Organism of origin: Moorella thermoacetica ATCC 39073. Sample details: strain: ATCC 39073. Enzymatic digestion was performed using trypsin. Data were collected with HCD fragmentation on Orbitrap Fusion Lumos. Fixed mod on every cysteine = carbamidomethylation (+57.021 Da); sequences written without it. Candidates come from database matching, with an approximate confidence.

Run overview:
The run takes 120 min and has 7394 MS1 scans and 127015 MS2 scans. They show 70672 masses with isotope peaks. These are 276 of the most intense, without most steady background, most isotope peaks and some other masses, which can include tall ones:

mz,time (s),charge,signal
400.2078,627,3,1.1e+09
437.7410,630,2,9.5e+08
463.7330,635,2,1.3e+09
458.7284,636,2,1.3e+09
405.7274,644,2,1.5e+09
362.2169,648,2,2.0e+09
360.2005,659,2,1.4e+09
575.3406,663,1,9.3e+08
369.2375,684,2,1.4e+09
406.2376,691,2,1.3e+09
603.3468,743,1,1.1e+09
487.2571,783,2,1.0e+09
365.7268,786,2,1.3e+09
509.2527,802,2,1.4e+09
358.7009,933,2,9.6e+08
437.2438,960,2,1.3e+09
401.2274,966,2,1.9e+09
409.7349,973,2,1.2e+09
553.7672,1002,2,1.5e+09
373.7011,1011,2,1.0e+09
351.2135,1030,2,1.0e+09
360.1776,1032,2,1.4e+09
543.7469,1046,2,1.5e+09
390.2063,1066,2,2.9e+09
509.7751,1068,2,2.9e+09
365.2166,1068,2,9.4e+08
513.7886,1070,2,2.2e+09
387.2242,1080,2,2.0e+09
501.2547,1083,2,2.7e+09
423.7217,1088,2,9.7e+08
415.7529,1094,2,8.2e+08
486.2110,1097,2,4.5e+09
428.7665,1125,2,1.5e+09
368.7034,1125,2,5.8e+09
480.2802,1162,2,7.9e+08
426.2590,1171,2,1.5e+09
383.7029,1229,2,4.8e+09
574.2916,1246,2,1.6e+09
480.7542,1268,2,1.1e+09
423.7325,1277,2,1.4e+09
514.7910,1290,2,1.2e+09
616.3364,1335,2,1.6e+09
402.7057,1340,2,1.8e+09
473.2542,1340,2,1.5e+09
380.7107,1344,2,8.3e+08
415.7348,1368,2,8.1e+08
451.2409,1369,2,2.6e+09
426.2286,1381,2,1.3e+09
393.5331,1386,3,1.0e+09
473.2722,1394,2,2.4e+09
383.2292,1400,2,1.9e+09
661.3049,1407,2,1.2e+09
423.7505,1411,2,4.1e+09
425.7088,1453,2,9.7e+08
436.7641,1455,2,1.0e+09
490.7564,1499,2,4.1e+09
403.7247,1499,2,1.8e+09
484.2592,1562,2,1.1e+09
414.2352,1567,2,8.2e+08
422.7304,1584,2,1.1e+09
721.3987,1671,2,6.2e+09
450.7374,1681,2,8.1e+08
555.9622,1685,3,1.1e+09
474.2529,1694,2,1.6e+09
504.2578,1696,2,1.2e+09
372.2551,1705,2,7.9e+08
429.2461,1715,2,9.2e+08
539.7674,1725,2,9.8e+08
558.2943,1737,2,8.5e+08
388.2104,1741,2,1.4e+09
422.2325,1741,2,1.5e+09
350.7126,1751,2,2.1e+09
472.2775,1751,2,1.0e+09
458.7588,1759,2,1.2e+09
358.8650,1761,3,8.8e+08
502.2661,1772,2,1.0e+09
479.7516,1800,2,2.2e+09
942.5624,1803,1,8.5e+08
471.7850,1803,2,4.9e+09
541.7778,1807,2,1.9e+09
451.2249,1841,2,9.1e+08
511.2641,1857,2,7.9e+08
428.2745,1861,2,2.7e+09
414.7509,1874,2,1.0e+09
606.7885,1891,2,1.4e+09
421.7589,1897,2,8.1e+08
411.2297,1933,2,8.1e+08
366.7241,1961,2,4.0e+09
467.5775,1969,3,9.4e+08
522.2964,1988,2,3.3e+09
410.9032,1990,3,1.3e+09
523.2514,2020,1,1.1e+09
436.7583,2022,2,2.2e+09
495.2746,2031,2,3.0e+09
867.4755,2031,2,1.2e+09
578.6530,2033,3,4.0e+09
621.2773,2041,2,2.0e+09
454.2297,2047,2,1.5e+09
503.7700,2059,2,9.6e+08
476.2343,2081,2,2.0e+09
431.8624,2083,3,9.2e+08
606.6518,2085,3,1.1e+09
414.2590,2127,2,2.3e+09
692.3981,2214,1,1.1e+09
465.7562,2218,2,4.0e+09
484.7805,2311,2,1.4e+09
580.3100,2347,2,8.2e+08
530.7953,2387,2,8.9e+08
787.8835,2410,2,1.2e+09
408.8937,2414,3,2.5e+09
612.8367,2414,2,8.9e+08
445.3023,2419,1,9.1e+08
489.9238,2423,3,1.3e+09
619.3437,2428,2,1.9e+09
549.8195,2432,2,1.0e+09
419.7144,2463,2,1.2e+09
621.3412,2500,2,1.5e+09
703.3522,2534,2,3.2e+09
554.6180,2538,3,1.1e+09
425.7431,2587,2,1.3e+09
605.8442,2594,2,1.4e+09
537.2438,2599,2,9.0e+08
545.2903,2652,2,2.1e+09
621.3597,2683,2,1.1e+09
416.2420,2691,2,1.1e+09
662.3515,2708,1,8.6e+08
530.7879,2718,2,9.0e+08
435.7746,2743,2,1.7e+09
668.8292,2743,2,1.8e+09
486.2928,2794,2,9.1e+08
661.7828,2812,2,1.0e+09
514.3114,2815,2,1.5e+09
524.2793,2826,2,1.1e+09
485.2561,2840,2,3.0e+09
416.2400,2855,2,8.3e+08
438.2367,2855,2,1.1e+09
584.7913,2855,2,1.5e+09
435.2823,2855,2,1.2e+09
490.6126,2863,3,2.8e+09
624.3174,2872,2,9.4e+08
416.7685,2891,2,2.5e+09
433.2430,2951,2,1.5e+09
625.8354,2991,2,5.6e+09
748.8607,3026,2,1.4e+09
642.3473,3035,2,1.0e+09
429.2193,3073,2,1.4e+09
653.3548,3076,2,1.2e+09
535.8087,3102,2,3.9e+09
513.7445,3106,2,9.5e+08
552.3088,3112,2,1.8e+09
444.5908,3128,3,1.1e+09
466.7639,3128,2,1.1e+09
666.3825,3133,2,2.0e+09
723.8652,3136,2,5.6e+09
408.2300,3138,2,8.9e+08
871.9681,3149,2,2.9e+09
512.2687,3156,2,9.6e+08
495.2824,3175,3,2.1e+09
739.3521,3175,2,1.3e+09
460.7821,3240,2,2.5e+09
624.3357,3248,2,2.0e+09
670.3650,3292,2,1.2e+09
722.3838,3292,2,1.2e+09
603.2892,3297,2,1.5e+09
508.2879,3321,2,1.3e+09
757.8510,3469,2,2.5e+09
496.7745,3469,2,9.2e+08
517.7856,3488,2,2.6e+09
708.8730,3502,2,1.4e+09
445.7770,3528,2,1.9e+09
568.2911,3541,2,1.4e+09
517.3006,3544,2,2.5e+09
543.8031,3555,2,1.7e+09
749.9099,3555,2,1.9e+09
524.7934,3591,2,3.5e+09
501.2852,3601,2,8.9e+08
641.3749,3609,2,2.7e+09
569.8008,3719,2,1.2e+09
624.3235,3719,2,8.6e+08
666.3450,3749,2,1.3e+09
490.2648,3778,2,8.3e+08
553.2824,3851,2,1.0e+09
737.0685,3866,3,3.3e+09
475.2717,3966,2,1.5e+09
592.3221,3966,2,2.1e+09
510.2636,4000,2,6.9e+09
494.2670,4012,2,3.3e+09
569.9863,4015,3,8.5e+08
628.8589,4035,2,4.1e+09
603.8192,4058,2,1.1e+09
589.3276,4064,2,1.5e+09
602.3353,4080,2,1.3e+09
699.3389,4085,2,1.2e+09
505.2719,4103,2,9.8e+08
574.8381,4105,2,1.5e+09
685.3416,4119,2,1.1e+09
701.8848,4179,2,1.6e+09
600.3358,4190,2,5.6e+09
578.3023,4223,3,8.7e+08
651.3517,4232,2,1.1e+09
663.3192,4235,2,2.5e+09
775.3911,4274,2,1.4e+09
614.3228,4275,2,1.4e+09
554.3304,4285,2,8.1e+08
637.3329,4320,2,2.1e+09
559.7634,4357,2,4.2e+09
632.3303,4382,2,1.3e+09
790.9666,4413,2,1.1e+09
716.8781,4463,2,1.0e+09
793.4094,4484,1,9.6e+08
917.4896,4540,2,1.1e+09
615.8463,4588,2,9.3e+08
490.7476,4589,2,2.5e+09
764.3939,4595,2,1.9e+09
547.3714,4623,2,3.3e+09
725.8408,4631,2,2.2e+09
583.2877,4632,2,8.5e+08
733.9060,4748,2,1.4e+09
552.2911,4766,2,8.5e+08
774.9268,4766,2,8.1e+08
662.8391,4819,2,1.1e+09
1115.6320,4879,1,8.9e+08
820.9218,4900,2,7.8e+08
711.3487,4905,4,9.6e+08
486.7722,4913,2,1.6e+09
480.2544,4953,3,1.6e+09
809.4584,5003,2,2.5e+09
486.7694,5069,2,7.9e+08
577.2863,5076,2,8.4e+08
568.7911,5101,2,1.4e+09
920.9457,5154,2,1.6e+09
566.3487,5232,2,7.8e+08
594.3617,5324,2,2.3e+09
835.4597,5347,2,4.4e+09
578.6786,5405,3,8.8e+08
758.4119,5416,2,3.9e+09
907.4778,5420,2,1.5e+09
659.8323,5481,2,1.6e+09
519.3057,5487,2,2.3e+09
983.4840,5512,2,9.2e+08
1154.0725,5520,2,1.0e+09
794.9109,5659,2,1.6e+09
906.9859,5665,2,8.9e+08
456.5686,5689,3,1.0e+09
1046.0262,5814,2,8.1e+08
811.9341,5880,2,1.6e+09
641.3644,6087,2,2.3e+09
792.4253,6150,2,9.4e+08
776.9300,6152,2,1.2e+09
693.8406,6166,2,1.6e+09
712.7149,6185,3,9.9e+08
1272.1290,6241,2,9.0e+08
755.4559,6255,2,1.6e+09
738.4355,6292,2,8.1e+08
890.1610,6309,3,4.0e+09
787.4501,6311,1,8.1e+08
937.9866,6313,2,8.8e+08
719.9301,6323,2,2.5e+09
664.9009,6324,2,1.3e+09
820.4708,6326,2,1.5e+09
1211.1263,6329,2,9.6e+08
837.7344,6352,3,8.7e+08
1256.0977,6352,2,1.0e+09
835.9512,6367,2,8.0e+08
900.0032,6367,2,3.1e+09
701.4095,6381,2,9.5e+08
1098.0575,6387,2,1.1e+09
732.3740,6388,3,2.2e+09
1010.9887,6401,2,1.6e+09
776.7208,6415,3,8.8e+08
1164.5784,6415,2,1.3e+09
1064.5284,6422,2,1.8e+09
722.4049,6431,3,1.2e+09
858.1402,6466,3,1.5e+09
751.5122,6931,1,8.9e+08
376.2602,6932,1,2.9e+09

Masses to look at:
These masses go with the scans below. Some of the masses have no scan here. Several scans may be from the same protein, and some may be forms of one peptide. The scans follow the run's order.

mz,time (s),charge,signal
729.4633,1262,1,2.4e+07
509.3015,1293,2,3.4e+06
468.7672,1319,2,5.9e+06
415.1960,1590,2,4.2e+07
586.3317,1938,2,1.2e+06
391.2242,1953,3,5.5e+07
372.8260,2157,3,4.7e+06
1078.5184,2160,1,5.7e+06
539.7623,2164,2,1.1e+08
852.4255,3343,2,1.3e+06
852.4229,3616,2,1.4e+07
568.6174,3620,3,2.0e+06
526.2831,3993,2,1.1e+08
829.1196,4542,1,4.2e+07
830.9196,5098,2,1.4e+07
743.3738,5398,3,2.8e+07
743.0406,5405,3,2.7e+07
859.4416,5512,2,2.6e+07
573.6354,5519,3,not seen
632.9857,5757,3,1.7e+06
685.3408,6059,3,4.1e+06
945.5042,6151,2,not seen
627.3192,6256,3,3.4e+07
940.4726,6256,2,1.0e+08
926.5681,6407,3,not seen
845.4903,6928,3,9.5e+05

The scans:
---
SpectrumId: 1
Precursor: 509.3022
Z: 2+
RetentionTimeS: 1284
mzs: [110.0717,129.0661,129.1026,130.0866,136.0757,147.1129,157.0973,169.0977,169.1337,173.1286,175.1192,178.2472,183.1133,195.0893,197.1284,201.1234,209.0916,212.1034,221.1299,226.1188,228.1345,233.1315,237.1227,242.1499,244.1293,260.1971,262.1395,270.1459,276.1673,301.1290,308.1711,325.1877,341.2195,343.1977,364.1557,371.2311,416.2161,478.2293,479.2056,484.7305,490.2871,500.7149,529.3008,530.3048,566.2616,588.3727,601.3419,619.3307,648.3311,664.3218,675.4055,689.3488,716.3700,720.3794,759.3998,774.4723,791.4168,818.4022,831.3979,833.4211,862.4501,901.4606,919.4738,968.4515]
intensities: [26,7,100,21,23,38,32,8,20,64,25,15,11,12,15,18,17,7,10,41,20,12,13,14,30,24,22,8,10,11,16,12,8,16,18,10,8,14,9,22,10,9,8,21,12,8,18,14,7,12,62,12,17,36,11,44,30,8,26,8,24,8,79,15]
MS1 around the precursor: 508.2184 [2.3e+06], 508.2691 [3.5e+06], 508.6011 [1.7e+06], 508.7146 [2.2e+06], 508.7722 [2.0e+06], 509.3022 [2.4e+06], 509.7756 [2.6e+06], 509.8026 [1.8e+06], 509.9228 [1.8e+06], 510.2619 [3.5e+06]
Possible sequences:
1. DKVSSLQLK [99%]
Ions assigned: 129.1026: y1-H2O, 130.0866: y1-NH3, 147.1129: y1, 226.1188: b2-H2O, 244.1293: b2, 260.1971: y2, 325.1877: b3-H2O, 343.1977: b3, 371.2311: y3-NH3, 416.2161: internal SSLQ, 588.3727: y5, 675.4055: y6, 774.4723: y7
Further peaks fit a co-eluting peptide: VGAATETELK, charge 2, m/z 509.77; its peaks: 157.0973: b2, 228.1345: b3, 490.2871: y4, 619.3307: y5, 720.3794: y6, 791.4168: y7, 862.4501: y8, 919.4738: y9

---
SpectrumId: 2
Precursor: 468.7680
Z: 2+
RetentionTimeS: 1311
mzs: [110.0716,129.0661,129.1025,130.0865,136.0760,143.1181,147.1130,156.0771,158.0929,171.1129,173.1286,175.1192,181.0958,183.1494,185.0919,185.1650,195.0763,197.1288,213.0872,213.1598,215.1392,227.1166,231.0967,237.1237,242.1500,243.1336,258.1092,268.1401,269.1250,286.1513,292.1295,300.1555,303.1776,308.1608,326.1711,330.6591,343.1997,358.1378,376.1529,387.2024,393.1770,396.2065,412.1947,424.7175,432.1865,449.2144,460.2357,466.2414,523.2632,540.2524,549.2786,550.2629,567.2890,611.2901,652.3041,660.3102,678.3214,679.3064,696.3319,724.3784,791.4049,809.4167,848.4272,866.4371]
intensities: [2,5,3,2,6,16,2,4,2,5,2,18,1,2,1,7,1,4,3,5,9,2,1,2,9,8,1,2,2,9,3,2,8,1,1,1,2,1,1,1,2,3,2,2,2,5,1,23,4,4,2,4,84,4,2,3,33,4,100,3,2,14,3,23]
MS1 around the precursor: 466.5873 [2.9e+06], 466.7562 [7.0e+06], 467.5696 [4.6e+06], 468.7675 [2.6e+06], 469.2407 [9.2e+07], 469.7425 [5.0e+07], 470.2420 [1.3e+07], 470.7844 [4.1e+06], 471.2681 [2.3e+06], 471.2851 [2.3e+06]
Possible sequences:
1. VIIAGAGGAAH [80%]
2. none of these [20%]
Ions assigned: 110.0716: Imm-H, 156.0771: y1, 185.1650: a2, 213.1598: b2, 227.1166: y2, 412.1947: y5, 540.2524: y7, 611.2901: y8, 724.3784: y9

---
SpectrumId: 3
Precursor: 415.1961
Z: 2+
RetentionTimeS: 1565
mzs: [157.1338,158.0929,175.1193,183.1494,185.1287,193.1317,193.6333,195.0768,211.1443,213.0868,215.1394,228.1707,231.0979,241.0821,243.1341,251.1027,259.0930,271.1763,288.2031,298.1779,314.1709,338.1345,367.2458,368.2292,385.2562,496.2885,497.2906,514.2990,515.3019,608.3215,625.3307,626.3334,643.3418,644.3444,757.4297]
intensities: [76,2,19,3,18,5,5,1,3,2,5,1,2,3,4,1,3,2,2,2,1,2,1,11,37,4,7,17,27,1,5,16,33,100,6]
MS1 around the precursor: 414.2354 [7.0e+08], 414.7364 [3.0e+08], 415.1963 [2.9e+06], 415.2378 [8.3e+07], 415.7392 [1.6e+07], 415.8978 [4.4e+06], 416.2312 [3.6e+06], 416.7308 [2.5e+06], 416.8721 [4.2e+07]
Possible sequences: not identified

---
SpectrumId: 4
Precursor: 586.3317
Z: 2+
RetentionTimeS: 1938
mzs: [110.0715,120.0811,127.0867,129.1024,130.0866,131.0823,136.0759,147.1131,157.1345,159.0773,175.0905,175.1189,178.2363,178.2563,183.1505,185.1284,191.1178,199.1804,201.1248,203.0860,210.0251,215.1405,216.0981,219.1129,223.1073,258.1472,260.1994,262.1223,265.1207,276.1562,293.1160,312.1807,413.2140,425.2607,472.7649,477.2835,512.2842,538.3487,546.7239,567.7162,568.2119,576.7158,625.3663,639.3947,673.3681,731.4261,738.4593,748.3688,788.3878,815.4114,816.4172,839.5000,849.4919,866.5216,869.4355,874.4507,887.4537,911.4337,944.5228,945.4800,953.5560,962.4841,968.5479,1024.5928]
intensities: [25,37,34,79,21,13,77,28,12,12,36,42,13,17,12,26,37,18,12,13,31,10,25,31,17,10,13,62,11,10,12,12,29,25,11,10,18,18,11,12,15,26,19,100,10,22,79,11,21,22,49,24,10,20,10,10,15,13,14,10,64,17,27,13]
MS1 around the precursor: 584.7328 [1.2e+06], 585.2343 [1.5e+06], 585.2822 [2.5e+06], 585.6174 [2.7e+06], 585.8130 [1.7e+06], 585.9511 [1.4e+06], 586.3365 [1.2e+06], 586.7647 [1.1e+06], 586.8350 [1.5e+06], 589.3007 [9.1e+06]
Possible sequences:
1. FASQVTIIHR [99%]
Ions assigned: 110.0715: Imm-H, 120.0811: Imm-F, 175.1189: y1, 191.1178: a2, 219.1129: b2, 312.1807: y2, 425.2607: y3, 477.2835: y8++, 538.3487: y4, 639.3947: y5, 738.4593: y6, 849.4919: y7-NH3, 866.5216: y7, 953.5560: y8, 1024.5928: y9

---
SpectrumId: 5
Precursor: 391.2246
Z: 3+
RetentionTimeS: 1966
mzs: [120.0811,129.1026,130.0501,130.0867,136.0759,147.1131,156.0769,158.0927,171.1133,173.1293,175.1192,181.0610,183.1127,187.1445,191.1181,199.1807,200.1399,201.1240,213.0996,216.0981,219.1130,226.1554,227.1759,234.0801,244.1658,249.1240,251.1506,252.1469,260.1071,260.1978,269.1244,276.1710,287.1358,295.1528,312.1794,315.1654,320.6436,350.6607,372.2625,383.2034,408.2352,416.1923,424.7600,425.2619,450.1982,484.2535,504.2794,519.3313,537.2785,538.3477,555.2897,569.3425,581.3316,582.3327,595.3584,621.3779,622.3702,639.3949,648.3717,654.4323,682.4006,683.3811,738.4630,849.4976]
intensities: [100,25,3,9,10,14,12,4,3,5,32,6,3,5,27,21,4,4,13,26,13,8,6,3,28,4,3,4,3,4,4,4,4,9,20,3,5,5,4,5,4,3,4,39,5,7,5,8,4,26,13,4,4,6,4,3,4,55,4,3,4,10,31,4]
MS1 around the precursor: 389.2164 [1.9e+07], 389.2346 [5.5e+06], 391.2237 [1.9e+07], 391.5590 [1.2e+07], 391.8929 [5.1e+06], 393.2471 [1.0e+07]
Same neutral mass as scan 4, at another charge and at about the same time. Shared peaks include that scan's b2, y1, y2, y3, y4, y5 and y6.
Possible sequences:
1. FASQVTIIHR [99%]
Ions assigned: 120.0811: Imm-F, 158.0927: y1-NH3, 173.1293: internal VT-CO, 175.1192: y1, 183.1127: internal VT-H2O, 191.1181: a2, 199.1807: internal II-CO, 201.1240: internal VT, 216.0981: internal SQ, 219.1130: b2, 227.1759: internal II, 251.1506: internal IH, 269.1244: internal ASQ-H2O, 287.1358: internal ASQ, 295.1528: y2-NH3, 312.1794: y2, 315.1654: internal SQV, 408.2352: y3-NH3, 416.1923: b4-H2O, 424.7600: y7-H2O++, 425.2619: y3, 538.3477: y4, 621.3779: y5-H2O, 622.3702: y5-NH3, 639.3949: y5, 738.4630: y6, 849.4976: y7-NH3

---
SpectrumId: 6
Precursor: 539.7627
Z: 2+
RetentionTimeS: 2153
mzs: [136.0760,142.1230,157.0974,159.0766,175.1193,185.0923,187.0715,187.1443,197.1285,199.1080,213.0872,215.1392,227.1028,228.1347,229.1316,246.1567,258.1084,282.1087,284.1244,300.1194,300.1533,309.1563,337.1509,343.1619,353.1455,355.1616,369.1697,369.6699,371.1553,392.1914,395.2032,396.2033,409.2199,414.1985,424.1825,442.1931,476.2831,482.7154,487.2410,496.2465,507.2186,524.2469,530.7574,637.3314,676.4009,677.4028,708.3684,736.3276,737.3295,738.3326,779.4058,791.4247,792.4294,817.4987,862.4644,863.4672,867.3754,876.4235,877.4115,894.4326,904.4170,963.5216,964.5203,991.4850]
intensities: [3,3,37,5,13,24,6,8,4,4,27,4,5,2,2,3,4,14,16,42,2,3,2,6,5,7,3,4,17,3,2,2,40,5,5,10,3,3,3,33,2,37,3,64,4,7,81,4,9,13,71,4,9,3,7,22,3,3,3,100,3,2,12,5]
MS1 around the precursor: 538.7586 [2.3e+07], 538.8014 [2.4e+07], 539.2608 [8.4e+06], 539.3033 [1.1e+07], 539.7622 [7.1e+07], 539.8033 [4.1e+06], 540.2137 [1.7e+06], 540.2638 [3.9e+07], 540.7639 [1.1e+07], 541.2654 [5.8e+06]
Possible sequences:
1. SPDAALDYAR [99%]
Ions assigned: 136.0760: Imm-Y, 157.0974: a2, 159.0766: internal DA-CO, 175.1193: y1, 185.0923: b2, 187.0715: internal DA, 213.0872: internal PD, 229.1316: y2-NH3, 246.1567: y2, 258.1084: internal DAA, 282.1087: b3-H2O, 284.1244: internal PDA, 300.1194: b3, 300.1533: internal ALD, 343.1619: a4, 353.1455: b4-H2O, 355.1616: internal PDAA, 371.1553: b4, 392.1914: y3-NH3, 409.2199: y3, 414.1985: a5, 424.1825: b5-H2O, 442.1931: b5, 487.2410: y9-H2O++, 496.2465: y9++, 507.2186: y4-NH3, 524.2469: y4, 530.7574: precursor-H2O++, 637.3314: y5, 708.3684: y6, 779.4058: y7, 876.4235: y8-H2O, 877.4115: y8-NH3, 894.4326: y8, 991.4850: y9
Further peaks fit a co-eluting peptide: ITADSITTVR, charge 2, m/z 538.80; its peaks: 215.1392: b2, 476.2831: y4, 676.4009: y6, 791.4247: y7, 862.4644: y8

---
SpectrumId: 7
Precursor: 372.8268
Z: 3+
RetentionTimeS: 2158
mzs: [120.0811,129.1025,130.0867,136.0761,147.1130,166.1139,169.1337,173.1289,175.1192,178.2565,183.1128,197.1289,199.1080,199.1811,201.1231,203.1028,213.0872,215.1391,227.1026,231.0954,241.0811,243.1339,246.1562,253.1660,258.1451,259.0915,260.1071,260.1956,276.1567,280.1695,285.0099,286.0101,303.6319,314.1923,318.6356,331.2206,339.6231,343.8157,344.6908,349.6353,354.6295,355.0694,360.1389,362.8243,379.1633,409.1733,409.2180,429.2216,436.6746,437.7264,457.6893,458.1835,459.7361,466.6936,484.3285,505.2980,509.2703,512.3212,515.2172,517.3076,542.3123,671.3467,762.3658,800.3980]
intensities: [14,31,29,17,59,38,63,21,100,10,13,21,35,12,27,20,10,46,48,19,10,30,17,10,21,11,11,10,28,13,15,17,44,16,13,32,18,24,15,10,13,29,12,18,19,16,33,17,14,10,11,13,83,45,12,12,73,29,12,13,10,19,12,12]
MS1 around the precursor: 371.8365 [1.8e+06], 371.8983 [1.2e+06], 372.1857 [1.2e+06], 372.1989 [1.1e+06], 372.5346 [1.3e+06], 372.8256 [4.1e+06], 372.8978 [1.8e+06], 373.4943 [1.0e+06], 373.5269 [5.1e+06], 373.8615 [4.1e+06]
Against scan 6, the neutral mass is about 37.95 Da heavier. Shared peaks include that scan's y1, y2 and y3. Shifted by that mass, divided by the ion's charge: scan 6's y9++ to 515.2172.
Possible sequences:
1. SPDAALDYAR + a calcium ion in place of two protons (+37.947 Da) (site open) [90%]
Ions assigned: 136.0761: Imm-Y, 175.1192: y1, 246.1562: y2, 343.8157: y9+++, 409.1733: y7++, 409.2180: y3, 457.6893: y8-H2O++, 458.1835: y8-NH3++, 466.6936: y8++, 515.2172: y9++

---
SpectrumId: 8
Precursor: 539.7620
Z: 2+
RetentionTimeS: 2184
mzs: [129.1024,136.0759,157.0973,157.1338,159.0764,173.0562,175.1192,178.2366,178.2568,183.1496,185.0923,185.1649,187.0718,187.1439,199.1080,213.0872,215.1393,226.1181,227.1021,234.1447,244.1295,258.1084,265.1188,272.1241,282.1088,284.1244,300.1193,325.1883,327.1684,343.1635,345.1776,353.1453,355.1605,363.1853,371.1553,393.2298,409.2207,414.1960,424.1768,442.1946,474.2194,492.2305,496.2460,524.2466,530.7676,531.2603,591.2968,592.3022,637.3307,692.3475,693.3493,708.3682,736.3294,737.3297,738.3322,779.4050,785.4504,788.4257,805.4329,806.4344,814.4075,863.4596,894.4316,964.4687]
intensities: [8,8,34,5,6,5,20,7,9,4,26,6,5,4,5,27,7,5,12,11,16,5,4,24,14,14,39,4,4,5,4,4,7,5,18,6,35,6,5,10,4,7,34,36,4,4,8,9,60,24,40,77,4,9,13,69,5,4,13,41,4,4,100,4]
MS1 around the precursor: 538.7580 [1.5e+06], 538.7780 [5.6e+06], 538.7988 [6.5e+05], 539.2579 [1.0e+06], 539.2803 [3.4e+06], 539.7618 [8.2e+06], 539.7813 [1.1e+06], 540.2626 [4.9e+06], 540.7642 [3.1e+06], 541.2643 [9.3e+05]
Same precursor as scan 6. The peaks in common include scan 6's y1, y3, y4, y5, y6, y7, y8 and y9++.
Possible sequences:
1. SPDAALDYAR [99%]
Ions assigned: 136.0759: Imm-Y, 157.0973: a2, 159.0764: internal DA-CO, 175.1192: y1, 185.0923: b2, 187.0718: internal DA, 213.0872: internal PD, 258.1084: internal DAA, 272.1241: a3, 282.1088: b3-H2O, 284.1244: internal PDA, 300.1193: b3, 343.1635: a4, 353.1453: b4-H2O, 355.1605: internal PDAA, 371.1553: b4, 409.2207: y3, 414.1960: a5, 442.1946: b5, 496.2460: y9++, 524.2466: y4, 637.3307: y5, 708.3682: y6, 779.4050: y7, 894.4316: y8

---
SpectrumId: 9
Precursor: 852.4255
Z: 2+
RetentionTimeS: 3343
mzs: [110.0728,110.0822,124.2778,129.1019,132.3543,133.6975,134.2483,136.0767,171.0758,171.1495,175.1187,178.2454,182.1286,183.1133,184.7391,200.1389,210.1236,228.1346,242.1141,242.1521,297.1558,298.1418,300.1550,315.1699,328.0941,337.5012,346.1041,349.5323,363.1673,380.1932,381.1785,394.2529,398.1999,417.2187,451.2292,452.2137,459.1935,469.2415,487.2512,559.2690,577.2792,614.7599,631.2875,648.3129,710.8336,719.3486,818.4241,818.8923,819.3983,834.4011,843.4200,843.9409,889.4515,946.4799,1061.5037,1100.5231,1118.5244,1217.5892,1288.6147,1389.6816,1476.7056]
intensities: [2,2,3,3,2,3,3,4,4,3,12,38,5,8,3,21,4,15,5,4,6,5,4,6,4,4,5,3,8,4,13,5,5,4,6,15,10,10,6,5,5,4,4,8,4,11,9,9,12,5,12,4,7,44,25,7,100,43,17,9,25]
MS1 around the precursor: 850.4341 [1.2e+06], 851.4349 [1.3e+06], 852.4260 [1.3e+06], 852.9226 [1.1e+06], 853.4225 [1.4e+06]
Possible sequences:
1. QVSTAVGDGAVAAMAAER [99%]
Ions assigned: 175.1187: y1, 200.1389: a2, 210.1236: b2-H2O, 228.1346: b2, 242.1521: internal AVA, 297.1558: b3-H2O, 298.1418: b3-NH3, 315.1699: b3, 398.1999: b4-H2O, 469.2415: b5-H2O, 487.2512: b5, 559.2690: y5-H2O, 577.2792: y5, 631.2875: y6-NH3, 648.3129: y6, 719.3486: y7, 818.4241: y8, 843.4200: precursor-H2O++, 889.4515: y9, 946.4799: y10, 1061.5037: y11, 1100.5231: y12-H2O, 1118.5244: y12, 1217.5892: y13, 1288.6147: y14, 1389.6816: y15, 1476.7056: y16

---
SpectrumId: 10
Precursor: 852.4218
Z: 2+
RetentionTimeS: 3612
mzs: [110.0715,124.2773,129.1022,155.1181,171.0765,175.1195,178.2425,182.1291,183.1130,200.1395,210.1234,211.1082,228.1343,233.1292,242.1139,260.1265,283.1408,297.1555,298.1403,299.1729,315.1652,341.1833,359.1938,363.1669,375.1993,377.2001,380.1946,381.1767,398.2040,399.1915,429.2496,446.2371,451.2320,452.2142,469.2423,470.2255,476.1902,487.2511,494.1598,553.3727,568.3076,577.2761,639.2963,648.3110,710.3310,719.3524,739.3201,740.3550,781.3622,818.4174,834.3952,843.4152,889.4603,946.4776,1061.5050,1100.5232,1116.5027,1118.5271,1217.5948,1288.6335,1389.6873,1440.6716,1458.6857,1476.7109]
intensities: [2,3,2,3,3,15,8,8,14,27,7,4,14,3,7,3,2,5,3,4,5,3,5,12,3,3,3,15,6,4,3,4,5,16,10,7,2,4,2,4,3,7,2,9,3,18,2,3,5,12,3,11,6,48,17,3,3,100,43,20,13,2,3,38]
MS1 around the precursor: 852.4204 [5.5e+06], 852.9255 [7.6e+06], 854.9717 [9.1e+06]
Same precursor as scan 9, but 4 min later. Recurring here: scan 9's y9, y10, y11, y12, y13, y14, y15 and y16.
Possible sequences:
1. QVSTAVGDGAVAAMAAER [99%]
Ions assigned: 175.1195: y1, 200.1395: a2, 210.1234: b2-H2O, 211.1082: b2-NH3, 228.1343: b2, 242.1139: internal STA-H2O, 260.1265: internal STA, 297.1555: b3-H2O, 298.1403: b3-NH3, 299.1729: internal GAVA, 315.1652: b3, 359.1938: internal VSTA, 375.1993: y3, 398.2040: b4-H2O, 399.1915: b4-NH3, 446.2371: y4, 469.2423: b5-H2O, 470.2255: b5-NH3, 487.2511: b5, 568.3076: b6-H2O, 577.2761: y5, 648.3110: y6, 719.3524: y7, 740.3550: b8-H2O, 818.4174: y8, 843.4152: precursor-H2O++, 889.4603: y9, 946.4776: y10, 1061.5050: y11, 1100.5232: y12-H2O, 1118.5271: y12, 1217.5948: y13, 1288.6335: y14, 1389.6873: y15, 1476.7109: y16

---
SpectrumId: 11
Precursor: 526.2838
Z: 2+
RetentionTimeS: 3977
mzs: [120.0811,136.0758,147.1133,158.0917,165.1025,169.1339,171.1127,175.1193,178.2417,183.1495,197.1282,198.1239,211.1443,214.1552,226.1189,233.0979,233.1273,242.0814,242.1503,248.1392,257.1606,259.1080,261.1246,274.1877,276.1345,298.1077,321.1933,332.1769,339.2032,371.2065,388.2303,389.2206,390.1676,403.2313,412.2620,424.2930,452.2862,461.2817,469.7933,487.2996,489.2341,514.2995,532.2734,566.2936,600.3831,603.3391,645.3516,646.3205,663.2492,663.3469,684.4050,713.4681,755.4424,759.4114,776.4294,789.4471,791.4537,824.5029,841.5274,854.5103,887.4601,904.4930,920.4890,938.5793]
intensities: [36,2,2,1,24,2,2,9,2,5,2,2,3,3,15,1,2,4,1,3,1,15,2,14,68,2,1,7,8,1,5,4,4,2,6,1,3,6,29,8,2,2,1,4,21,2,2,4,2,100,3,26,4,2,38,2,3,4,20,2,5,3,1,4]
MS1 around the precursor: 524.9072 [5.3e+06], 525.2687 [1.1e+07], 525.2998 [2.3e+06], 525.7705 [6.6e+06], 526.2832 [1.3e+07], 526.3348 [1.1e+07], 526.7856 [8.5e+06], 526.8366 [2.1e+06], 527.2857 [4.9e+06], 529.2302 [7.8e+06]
Possible sequences:
1. FQIPYEVR [99%]
Ions assigned: 120.0811: Imm-F, 136.0758: Imm-Y, 158.0917: y1-NH3, 175.1193: y1, 214.1552: internal QI-CO, 233.1273: internal PY-CO, 242.1503: internal QI, 248.1392: a2, 257.1606: y2-NH3, 259.1080: b2-NH3, 261.1246: internal PY, 274.1877: y2, 276.1345: b2, 332.1769: y5++, 371.2065: b3-H2O, 389.2206: b3, 390.1676: internal PYE, 403.2313: y3, 489.2341: internal PYEV, 566.2936: y4, 646.3205: y5-NH3, 663.3469: y5, 759.4114: y6-NH3, 776.4294: y6, 887.4601: y7-NH3, 904.4930: y7
Further peaks fit a co-eluting peptide: LPQILVNVR, charge 2, m/z 526.34; its peaks: 211.1443: b2, 339.2032: b3, 388.2303: y3, 452.2862: b4, 487.2996: y4, 600.3831: y5, 713.4681: y6, 841.5274: y7, 938.5793: y8

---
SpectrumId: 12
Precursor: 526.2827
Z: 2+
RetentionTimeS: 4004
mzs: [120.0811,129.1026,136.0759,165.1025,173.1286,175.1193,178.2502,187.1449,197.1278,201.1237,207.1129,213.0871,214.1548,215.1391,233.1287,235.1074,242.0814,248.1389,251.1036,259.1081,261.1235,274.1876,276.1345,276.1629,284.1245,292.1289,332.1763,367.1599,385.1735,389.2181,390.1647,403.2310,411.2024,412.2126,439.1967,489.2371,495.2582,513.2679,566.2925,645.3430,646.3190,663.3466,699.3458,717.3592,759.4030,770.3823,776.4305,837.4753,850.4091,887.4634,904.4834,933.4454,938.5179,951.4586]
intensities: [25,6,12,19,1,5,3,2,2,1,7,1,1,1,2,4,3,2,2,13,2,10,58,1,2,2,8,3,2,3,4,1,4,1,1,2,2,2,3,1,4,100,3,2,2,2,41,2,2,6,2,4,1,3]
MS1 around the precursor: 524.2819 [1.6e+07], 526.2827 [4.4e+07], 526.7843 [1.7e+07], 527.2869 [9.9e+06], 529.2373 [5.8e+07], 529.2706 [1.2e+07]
Same precursor as scan 11 and at about the same time. The peaks in common include that scan's y1, y2, y3, y4, y5, y5++, y6 and y7.
Possible sequences:
1. FQIPYEVR [99%]
Ions assigned: 120.0811: Imm-F, 136.0759: Imm-Y, 175.1193: y1, 233.1287: internal PY-CO, 248.1389: a2, 259.1081: b2-NH3, 261.1235: internal PY, 274.1876: y2, 276.1345: b2, 332.1763: y5++, 389.2181: b3, 390.1647: internal PYE, 403.2310: y3, 489.2371: internal PYEV, 566.2925: y4, 646.3190: y5-NH3, 663.3466: y5, 759.4030: y6-NH3, 776.4305: y6, 887.4634: y7-NH3, 904.4834: y7

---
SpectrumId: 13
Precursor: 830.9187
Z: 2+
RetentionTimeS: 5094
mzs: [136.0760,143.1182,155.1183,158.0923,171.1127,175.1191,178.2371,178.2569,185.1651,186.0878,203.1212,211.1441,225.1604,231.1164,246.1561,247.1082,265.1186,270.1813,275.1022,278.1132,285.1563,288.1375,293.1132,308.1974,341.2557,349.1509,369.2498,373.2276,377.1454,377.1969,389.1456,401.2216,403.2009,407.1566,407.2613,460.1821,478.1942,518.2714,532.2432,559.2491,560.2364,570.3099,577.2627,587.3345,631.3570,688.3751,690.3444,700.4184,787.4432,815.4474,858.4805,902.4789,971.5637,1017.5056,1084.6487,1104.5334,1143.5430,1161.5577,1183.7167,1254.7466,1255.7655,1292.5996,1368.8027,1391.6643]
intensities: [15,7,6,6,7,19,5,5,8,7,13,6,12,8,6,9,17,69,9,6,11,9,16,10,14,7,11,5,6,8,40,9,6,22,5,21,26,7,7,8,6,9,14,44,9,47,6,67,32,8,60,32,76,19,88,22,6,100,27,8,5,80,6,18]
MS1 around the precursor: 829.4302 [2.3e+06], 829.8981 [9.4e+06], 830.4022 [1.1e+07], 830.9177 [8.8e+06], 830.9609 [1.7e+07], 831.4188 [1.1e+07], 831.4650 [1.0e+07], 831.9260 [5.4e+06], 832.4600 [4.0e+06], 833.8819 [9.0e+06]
Possible sequences:
1. VGIVMGSDSDLPIMAR [90%]
Ions assigned: 143.1182: internal GI-CO, 158.0923: y1-NH3, 171.1127: internal GI, 175.1191: y1, 203.1212: internal VM-CO, 211.1441: internal LP, 231.1164: internal VM, 246.1561: y2, 270.1813: b3, 288.1375: internal VMG, 341.2557: a4, 369.2498: b4, 377.1969: y3, 401.2216: internal GIVM, 570.3099: y5-NH3, 587.3345: y5, 700.4184: y6, 815.4474: y7, 902.4789: y8, 1017.5056: y9, 1104.5334: y10, 1143.5430: y11-H2O, 1161.5577: y11, 1292.5996: y12, 1391.6643: y13

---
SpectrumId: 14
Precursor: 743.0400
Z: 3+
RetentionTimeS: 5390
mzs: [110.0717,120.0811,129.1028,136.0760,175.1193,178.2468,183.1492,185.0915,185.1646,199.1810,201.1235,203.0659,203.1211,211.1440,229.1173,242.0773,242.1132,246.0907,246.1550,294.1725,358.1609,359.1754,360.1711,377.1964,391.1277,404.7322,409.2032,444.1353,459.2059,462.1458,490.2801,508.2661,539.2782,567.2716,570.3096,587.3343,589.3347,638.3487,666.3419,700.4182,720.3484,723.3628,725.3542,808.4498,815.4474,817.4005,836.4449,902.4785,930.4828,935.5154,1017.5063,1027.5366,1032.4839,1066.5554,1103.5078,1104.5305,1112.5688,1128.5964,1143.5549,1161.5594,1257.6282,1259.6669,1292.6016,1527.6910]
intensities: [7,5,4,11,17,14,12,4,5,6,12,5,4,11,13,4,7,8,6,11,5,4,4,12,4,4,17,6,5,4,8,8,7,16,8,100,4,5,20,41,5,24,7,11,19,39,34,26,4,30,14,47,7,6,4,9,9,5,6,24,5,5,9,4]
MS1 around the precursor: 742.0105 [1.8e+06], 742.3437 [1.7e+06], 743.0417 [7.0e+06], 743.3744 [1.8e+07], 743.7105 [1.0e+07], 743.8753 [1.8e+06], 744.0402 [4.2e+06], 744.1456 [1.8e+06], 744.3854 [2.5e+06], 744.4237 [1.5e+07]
Relative to scan 13, the neutral mass is about 566.28 Da heavier. Shared peaks include that scan's y5, y6, y7, y8, y9, y10, y11 and y12. Shifted by that mass: that scan's b3 to 836.4449 (b8 here), b4 to 935.5154 (b9 here).
Possible sequences:
1. MNLAHVGIVMGSDSDLPIMAR [99%]
Ions assigned: 110.0717: Imm-H, 175.1193: y1, 183.1492: internal LP-CO, 201.1235: internal DL-CO, 203.0659: internal SD, 211.1440: internal LP, 229.1173: internal DL, 246.0907: b2, 246.1550: y2, 294.1725: y5++, 359.1754: b3, 360.1711: y3-NH3, 377.1964: y3, 391.1277: internal MGSD, 490.2801: y4, 539.2782: a5, 567.2716: b5, 570.3096: y5-NH3, 587.3343: y5, 638.3487: a6, 666.3419: b6, 700.4182: y6, 723.3628: b7, 808.4498: a8, 815.4474: y7, 836.4449: b8, 902.4785: y8, 935.5154: b9, 1017.5063: y9, 1066.5554: b10, 1104.5305: y10, 1143.5549: y11-H2O, 1161.5594: y11, 1292.6016: y12, 1527.6910: b15

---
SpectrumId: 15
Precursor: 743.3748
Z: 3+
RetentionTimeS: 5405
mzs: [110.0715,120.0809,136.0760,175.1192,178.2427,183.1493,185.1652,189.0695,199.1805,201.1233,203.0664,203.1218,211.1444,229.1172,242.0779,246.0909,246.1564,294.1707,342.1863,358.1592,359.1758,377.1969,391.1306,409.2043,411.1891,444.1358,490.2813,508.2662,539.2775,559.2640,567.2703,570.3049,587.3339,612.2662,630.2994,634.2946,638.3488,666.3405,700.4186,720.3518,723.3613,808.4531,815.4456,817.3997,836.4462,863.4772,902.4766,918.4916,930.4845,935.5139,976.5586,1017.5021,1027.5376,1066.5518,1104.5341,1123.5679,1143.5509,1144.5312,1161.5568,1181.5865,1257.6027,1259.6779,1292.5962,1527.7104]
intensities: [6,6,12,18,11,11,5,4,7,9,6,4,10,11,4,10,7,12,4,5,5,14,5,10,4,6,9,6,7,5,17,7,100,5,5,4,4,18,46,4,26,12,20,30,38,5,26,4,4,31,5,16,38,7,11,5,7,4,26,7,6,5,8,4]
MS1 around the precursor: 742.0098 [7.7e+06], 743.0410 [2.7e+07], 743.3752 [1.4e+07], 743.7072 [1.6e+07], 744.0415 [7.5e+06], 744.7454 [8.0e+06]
Possible sequences:
1. MNLAHVGIVMGSDSDLPIMAR selected as M+1 [99%]
Ions assigned: 110.0715: Imm-H, 175.1192: y1, 183.1493: internal LP-CO, 189.0695: internal MG, 201.1233: internal DL-CO, 203.0664: internal SD, 211.1444: internal LP, 229.1172: internal DL, 246.0909: b2, 246.1564: y2, 294.1707: y5++, 342.1863: internal PIM, 359.1758: b3, 377.1969: y3, 391.1306: internal MGSD, 490.2813: y4, 539.2775: a5, 567.2703: b5, 570.3049: y5-NH3, 587.3339: y5, 638.3488: a6, 666.3405: b6, 700.4186: y6, 723.3613: b7, 808.4531: a8, 815.4456: y7, 836.4462: b8, 902.4766: y8, 918.4916: b9-NH3, 935.5139: b9, 1017.5021: y9, 1066.5518: b10, 1104.5341: y10, 1123.5679: b11, 1143.5509: y11-H2O, 1144.5312: y11-NH3, 1161.5568: y11, 1292.5962: y12

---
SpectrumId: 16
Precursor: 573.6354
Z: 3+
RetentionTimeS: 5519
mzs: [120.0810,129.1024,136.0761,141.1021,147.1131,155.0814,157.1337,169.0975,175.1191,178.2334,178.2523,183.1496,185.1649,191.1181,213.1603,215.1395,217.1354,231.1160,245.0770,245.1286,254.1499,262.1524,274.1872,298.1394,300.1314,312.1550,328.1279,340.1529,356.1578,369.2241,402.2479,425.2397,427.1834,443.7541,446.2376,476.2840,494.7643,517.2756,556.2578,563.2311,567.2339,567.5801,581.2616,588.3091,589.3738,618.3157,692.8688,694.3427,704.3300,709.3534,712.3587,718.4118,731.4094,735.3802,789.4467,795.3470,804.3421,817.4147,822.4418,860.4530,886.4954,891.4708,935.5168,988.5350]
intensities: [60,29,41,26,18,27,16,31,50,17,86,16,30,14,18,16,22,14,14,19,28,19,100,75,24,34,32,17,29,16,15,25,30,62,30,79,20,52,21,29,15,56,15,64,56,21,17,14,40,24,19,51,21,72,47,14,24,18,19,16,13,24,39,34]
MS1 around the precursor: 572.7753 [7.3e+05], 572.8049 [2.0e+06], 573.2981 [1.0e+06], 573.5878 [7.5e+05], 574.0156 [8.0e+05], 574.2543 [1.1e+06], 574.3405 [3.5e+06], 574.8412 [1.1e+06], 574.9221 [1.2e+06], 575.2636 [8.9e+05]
Possible sequences:
1. EDLATSIPGVFAAGDVR selected as M+1 [90%]
Ions assigned: 120.0810: Imm-F, 175.1191: y1, 245.0770: b2, 254.1499: internal PGV, 274.1872: y2, 340.1529: b3-H2O, 446.2376: y4, 494.7643: y10++, 517.2756: y5, 588.3091: y6, 712.3587: b7-H2O, 735.3802: y7, 817.4147: y8-NH3, 891.4708: y9

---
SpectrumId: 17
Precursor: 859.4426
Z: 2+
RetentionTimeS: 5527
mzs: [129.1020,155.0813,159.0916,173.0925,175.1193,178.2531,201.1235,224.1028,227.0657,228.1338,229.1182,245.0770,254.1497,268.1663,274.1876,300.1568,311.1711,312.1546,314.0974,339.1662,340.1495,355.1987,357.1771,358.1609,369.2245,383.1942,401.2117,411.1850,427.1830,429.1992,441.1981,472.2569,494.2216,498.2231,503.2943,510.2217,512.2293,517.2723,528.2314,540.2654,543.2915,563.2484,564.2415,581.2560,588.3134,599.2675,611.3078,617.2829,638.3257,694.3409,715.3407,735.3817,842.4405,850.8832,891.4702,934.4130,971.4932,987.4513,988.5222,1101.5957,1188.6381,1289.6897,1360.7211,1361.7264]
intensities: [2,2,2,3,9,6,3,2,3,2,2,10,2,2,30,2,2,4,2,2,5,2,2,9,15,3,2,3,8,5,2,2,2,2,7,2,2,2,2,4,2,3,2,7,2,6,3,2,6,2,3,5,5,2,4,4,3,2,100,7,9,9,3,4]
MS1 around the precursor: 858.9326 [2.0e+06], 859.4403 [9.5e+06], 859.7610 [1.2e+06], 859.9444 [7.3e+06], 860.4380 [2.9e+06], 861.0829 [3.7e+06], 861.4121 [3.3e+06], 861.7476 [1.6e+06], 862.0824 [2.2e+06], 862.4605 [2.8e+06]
Possible sequences:
1. EDLATSIPGVFAAGDVR [99%]
Ions assigned: 155.0813: internal PG, 173.0925: internal AT, 175.1193: y1, 201.1235: internal SI, 227.0657: b2-H2O, 229.1182: internal DL, 245.0770: b2, 254.1497: internal PGV, 268.1663: internal IPG, 274.1876: y2, 300.1568: internal DLA, 340.1495: b3-H2O, 355.1987: internal SIPG, 358.1609: b3, 411.1850: b4-H2O, 429.1992: b4, 472.2569: internal PGVFA, 512.2293: b5-H2O, 517.2723: y5, 543.2915: internal PGVFAA, 588.3134: y6, 599.2675: b6-H2O, 617.2829: b6, 735.3817: y7, 891.4702: y9, 971.4932: y10-NH3, 988.5222: y10, 1101.5957: y11, 1188.6381: y12, 1289.6897: y13, 1360.7211: y14, 1361.7264: y14 M+1
Further peaks fit a co-eluting peptide: EAGVLFIAYDPGDPPR, charge 2, m/z 858.94; its peaks: 357.1771: b4, 369.2245: y3, 638.3257: y6, 987.4513: y9

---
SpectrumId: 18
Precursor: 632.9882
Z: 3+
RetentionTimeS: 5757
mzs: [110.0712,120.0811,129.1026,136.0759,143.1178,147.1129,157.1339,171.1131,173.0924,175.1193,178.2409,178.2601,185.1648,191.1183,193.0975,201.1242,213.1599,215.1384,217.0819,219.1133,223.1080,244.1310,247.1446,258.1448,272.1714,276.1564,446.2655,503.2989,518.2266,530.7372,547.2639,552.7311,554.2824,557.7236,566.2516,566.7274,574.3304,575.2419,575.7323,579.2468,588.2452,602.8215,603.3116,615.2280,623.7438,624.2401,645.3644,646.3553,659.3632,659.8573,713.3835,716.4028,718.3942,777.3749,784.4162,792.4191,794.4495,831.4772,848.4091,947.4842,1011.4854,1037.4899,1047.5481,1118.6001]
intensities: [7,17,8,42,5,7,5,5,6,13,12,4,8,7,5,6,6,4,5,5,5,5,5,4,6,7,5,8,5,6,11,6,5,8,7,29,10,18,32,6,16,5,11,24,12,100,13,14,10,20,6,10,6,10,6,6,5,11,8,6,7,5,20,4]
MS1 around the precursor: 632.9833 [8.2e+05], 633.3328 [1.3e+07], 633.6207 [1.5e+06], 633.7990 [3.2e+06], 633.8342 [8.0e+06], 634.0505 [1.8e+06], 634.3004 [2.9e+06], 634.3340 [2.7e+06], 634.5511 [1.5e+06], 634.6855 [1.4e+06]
Possible sequences:
1. TAALGGVDSLYAMVQM[Oxidation]PR selected as M+1 [80%]
2. TAALGGVDSLYAM[Oxidation]VQMPR selected as M+1 [5%]
3. none of these [15%]
The doubt is over which residue is modified.
Ions assigned (first sequence): 136.0759: Imm-Y, 173.0924: b2, 175.1193: y1, 244.1310: b3, 272.1714: y2, 547.2639: y4, 777.3749: y6, 784.4162: y7-CH4SO, 848.4091: y7, 947.4842: y8-CH4SO, 1011.4854: y8

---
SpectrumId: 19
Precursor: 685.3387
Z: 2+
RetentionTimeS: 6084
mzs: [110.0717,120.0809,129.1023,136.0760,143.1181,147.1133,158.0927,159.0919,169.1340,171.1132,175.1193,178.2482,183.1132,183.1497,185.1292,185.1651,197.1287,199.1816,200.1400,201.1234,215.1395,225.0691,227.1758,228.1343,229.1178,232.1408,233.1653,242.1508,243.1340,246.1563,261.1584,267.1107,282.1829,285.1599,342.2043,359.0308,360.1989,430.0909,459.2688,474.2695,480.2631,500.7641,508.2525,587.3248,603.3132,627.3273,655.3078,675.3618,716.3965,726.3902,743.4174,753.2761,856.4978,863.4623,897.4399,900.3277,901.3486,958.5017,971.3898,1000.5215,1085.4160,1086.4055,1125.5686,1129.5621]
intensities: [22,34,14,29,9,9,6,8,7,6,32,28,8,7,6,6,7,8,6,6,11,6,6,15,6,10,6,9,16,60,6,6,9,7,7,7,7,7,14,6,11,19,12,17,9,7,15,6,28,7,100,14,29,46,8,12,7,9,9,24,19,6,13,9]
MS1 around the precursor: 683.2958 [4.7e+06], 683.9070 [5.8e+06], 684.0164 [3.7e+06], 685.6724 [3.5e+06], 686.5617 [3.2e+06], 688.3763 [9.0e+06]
Possible sequences: no reliable match

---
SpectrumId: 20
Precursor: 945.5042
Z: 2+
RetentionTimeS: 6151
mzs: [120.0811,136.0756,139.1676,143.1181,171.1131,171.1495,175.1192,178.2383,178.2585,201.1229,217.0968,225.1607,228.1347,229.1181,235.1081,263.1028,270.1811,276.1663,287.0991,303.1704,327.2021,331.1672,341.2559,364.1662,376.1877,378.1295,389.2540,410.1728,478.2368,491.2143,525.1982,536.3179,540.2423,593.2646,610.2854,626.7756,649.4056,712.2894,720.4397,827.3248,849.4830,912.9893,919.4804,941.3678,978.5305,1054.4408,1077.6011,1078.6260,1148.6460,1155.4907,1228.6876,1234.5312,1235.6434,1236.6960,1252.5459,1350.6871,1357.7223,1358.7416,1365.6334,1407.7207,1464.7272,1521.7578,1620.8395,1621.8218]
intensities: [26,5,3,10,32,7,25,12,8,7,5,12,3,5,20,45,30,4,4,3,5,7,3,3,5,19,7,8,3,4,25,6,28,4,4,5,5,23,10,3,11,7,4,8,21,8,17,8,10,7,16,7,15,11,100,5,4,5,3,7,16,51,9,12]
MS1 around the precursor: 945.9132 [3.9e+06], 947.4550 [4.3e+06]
Possible sequences:
1. VAVVGGGDSAVEEALFLTR [99%]
Ions assigned: 120.0811: Imm-F, 143.1181: a2, 171.1131: b2, 175.1192: y1, 270.1811: b3, 276.1663: y2, 287.0991: internal GGGD, 327.2021: internal AVVG, 389.2540: y3, 536.3179: y4, 649.4056: y5, 720.4397: y6, 849.4830: y7, 978.5305: y8, 1077.6011: y9, 1148.6460: y10, 1235.6434: y11, 1350.6871: y12, 1407.7207: y13, 1464.7272: y14, 1521.7578: y15, 1620.8395: y16

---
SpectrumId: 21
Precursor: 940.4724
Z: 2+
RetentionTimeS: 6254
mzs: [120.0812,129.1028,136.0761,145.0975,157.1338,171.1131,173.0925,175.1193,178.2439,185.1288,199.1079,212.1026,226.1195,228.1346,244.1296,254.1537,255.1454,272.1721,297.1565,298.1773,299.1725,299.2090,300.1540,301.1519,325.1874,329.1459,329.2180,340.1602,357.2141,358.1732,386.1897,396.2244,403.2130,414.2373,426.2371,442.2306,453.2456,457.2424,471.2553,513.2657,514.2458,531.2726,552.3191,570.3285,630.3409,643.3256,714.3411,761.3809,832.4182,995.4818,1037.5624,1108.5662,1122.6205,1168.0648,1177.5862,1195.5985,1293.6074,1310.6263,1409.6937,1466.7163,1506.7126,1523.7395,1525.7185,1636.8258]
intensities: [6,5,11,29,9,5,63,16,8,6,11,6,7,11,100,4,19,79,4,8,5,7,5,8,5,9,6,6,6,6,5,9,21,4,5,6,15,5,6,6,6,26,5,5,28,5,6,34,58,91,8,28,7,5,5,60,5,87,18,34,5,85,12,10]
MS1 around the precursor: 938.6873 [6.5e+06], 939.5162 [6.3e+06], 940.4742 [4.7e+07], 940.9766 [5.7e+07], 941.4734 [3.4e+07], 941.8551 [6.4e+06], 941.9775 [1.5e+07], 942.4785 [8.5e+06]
Possible sequences:
1. TAALGGVDSLYAMVQMPR [99%]
Ions assigned: 136.0761: Imm-Y, 145.0975: a2, 157.1338: internal AL-CO, 171.1131: internal LG, 173.0925: b2, 175.1193: y1, 185.1288: internal AL, 226.1195: b3-H2O, 228.1346: internal VQ, 244.1296: b3, 255.1454: y2-NH3, 272.1721: y2, 299.1725: internal ALGG, 329.1459: internal GGVD, 329.2180: a4, 357.2141: b4, 386.1897: y3-NH3, 396.2244: b5-H2O, 403.2130: y3, 414.2373: b5, 453.2456: b6-H2O, 471.2553: b6, 514.2458: y4-NH3, 531.2726: y4, 552.3191: b7-H2O, 570.3285: b7, 630.3409: y5, 761.3809: y6, 832.4182: y7, 995.4818: y8, 1108.5662: y9, 1177.5862: y10-H2O, 1195.5985: y10, 1293.6074: y11-NH3, 1310.6263: y11, 1409.6937: y12, 1466.7163: y13, 1506.7126: y14-NH3, 1523.7395: y14, 1636.8258: y15

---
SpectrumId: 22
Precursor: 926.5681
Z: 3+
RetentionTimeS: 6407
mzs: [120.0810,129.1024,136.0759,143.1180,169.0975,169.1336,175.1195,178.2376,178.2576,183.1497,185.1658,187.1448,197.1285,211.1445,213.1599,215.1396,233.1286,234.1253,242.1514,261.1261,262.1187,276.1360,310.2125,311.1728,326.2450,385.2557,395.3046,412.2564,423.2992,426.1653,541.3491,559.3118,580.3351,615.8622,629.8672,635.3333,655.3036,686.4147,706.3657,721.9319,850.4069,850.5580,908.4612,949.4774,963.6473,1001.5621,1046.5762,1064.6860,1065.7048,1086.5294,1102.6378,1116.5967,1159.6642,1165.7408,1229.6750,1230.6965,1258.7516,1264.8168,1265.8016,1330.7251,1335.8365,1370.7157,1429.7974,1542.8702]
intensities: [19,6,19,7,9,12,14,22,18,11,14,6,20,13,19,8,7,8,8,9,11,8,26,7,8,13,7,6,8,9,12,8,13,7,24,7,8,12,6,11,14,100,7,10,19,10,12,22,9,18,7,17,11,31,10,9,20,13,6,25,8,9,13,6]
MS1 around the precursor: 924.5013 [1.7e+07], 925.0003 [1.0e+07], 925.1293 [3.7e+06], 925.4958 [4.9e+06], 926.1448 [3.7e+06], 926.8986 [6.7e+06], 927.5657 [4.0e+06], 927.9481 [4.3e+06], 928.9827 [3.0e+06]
Possible sequences:
1. VIIAGAGGAAHLAGVLAAVTTLPVIGVPIR [99%]
Ions assigned: 169.1336: internal PV-CO, 175.1195: y1, 183.1497: internal LP-CO, 185.1658: a2, 187.1448: internal TL-CO, 197.1285: internal PV, 211.1445: internal LP, 213.1599: b2, 215.1396: internal TL, 242.1514: internal IAG, 310.2125: internal LPV, 326.2450: b3, 385.2557: y3, 423.2992: internal LPVI, 541.3491: y5, 580.3351: b14++, 629.8672: b15++, 686.4147: b16++, 721.9319: b17++, 850.5580: y8, 963.6473: y9, 1064.6860: y10, 1102.6378: b13, 1159.6642: b14, 1165.7408: y11, 1258.7516: b15, 1264.8168: y12, 1335.8365: y13

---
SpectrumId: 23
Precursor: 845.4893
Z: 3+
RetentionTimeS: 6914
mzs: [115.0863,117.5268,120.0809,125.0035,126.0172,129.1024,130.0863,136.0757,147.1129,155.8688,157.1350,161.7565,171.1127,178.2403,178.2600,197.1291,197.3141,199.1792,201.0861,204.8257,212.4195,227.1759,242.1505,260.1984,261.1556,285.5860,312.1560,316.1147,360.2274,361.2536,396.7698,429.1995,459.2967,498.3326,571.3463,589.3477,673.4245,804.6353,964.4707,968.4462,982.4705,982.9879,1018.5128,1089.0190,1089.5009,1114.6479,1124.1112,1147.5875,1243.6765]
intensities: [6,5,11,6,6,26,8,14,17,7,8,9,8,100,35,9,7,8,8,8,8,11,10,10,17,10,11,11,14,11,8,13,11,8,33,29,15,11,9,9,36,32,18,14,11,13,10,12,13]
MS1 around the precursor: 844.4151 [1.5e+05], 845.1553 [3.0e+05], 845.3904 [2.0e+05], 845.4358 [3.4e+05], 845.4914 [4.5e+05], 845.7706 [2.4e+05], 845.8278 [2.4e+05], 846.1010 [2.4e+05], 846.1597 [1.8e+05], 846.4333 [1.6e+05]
Possible sequences: unidentified

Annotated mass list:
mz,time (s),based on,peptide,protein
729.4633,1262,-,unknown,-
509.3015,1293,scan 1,DKVSSLQLK,Thioredoxin reductase (Q2RFT7)
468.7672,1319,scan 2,VIIAGAGGAAH (uncertain),"purE, if the peptide is right"
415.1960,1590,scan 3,unknown,-
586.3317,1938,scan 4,FASQVTIIHR,Thioredoxin reductase (Q2RFT7)
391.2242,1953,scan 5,FASQVTIIHR,Thioredoxin reductase (Q2RFT7)
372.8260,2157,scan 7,SPDAALDYAR with a calcium ion in place of two protons (+37.947 Da); the site is not settled,purE
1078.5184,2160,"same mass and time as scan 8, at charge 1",SPDAALDYAR,purE
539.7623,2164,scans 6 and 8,SPDAALDYAR,purE
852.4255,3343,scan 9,QVSTAVGDGAVAAMAAER,Thioredoxin reductase (Q2RFT7)
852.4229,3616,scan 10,QVSTAVGDGAVAAMAAER,Thioredoxin reductase (Q2RFT7)
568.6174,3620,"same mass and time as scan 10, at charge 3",QVSTAVGDGAVAAMAAER,Thioredoxin reductase (Q2RFT7)
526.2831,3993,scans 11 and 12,FQIPYEVR,purE
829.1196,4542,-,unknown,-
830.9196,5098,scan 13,VGIVMGSDSDLPIMAR,purE
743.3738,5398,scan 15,MNLAHVGIVMGSDSDLPIMAR selected as M+1,purE
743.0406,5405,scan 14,MNLAHVGIVMGSDSDLPIMAR,purE
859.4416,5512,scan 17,EDLATSIPGVFAAGDVR,Thioredoxin reductase (Q2RFT7)
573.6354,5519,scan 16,EDLATSIPGVFAAGDVR selected as M+1,Thioredoxin reductase (Q2RFT7)
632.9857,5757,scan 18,TAALGGVDSLYAMVQM[Oxidation]PR selected as M+1 (site uncertain),purE
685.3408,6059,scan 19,unknown,-
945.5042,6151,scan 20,VAVVGGGDSAVEEALFLTR,Thioredoxin reductase (Q2RFT7)
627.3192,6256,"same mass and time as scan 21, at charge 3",TAALGGVDSLYAMVQMPR,purE
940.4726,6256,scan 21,TAALGGVDSLYAMVQMPR,purE
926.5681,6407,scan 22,VIIAGAGGAAHLAGVLAAVTTLPVIGVPIR,purE
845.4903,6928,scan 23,unknown,-

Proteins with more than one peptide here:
- Scans 1, 4, 5, 9, 10, 16, 17 and 20: 5 peptides of Thioredoxin reductase (Moth_2420, Q2RFT7). These scans cover residues 145-173, 208-216, 260-276 and 282-299 of its 304 residues.
- Scans 6, 7, 8, 11, 12, 13, 14, 15, 18, 21 and 22: 6 peptides of N5-carboxyaminoimidazole ribonucleotide mutase (purE, Q2RGU0). These scans cover residues 1-21, 29-36, 43-52 and 61-108 of its 174 residues. Scan 2 may belong here too.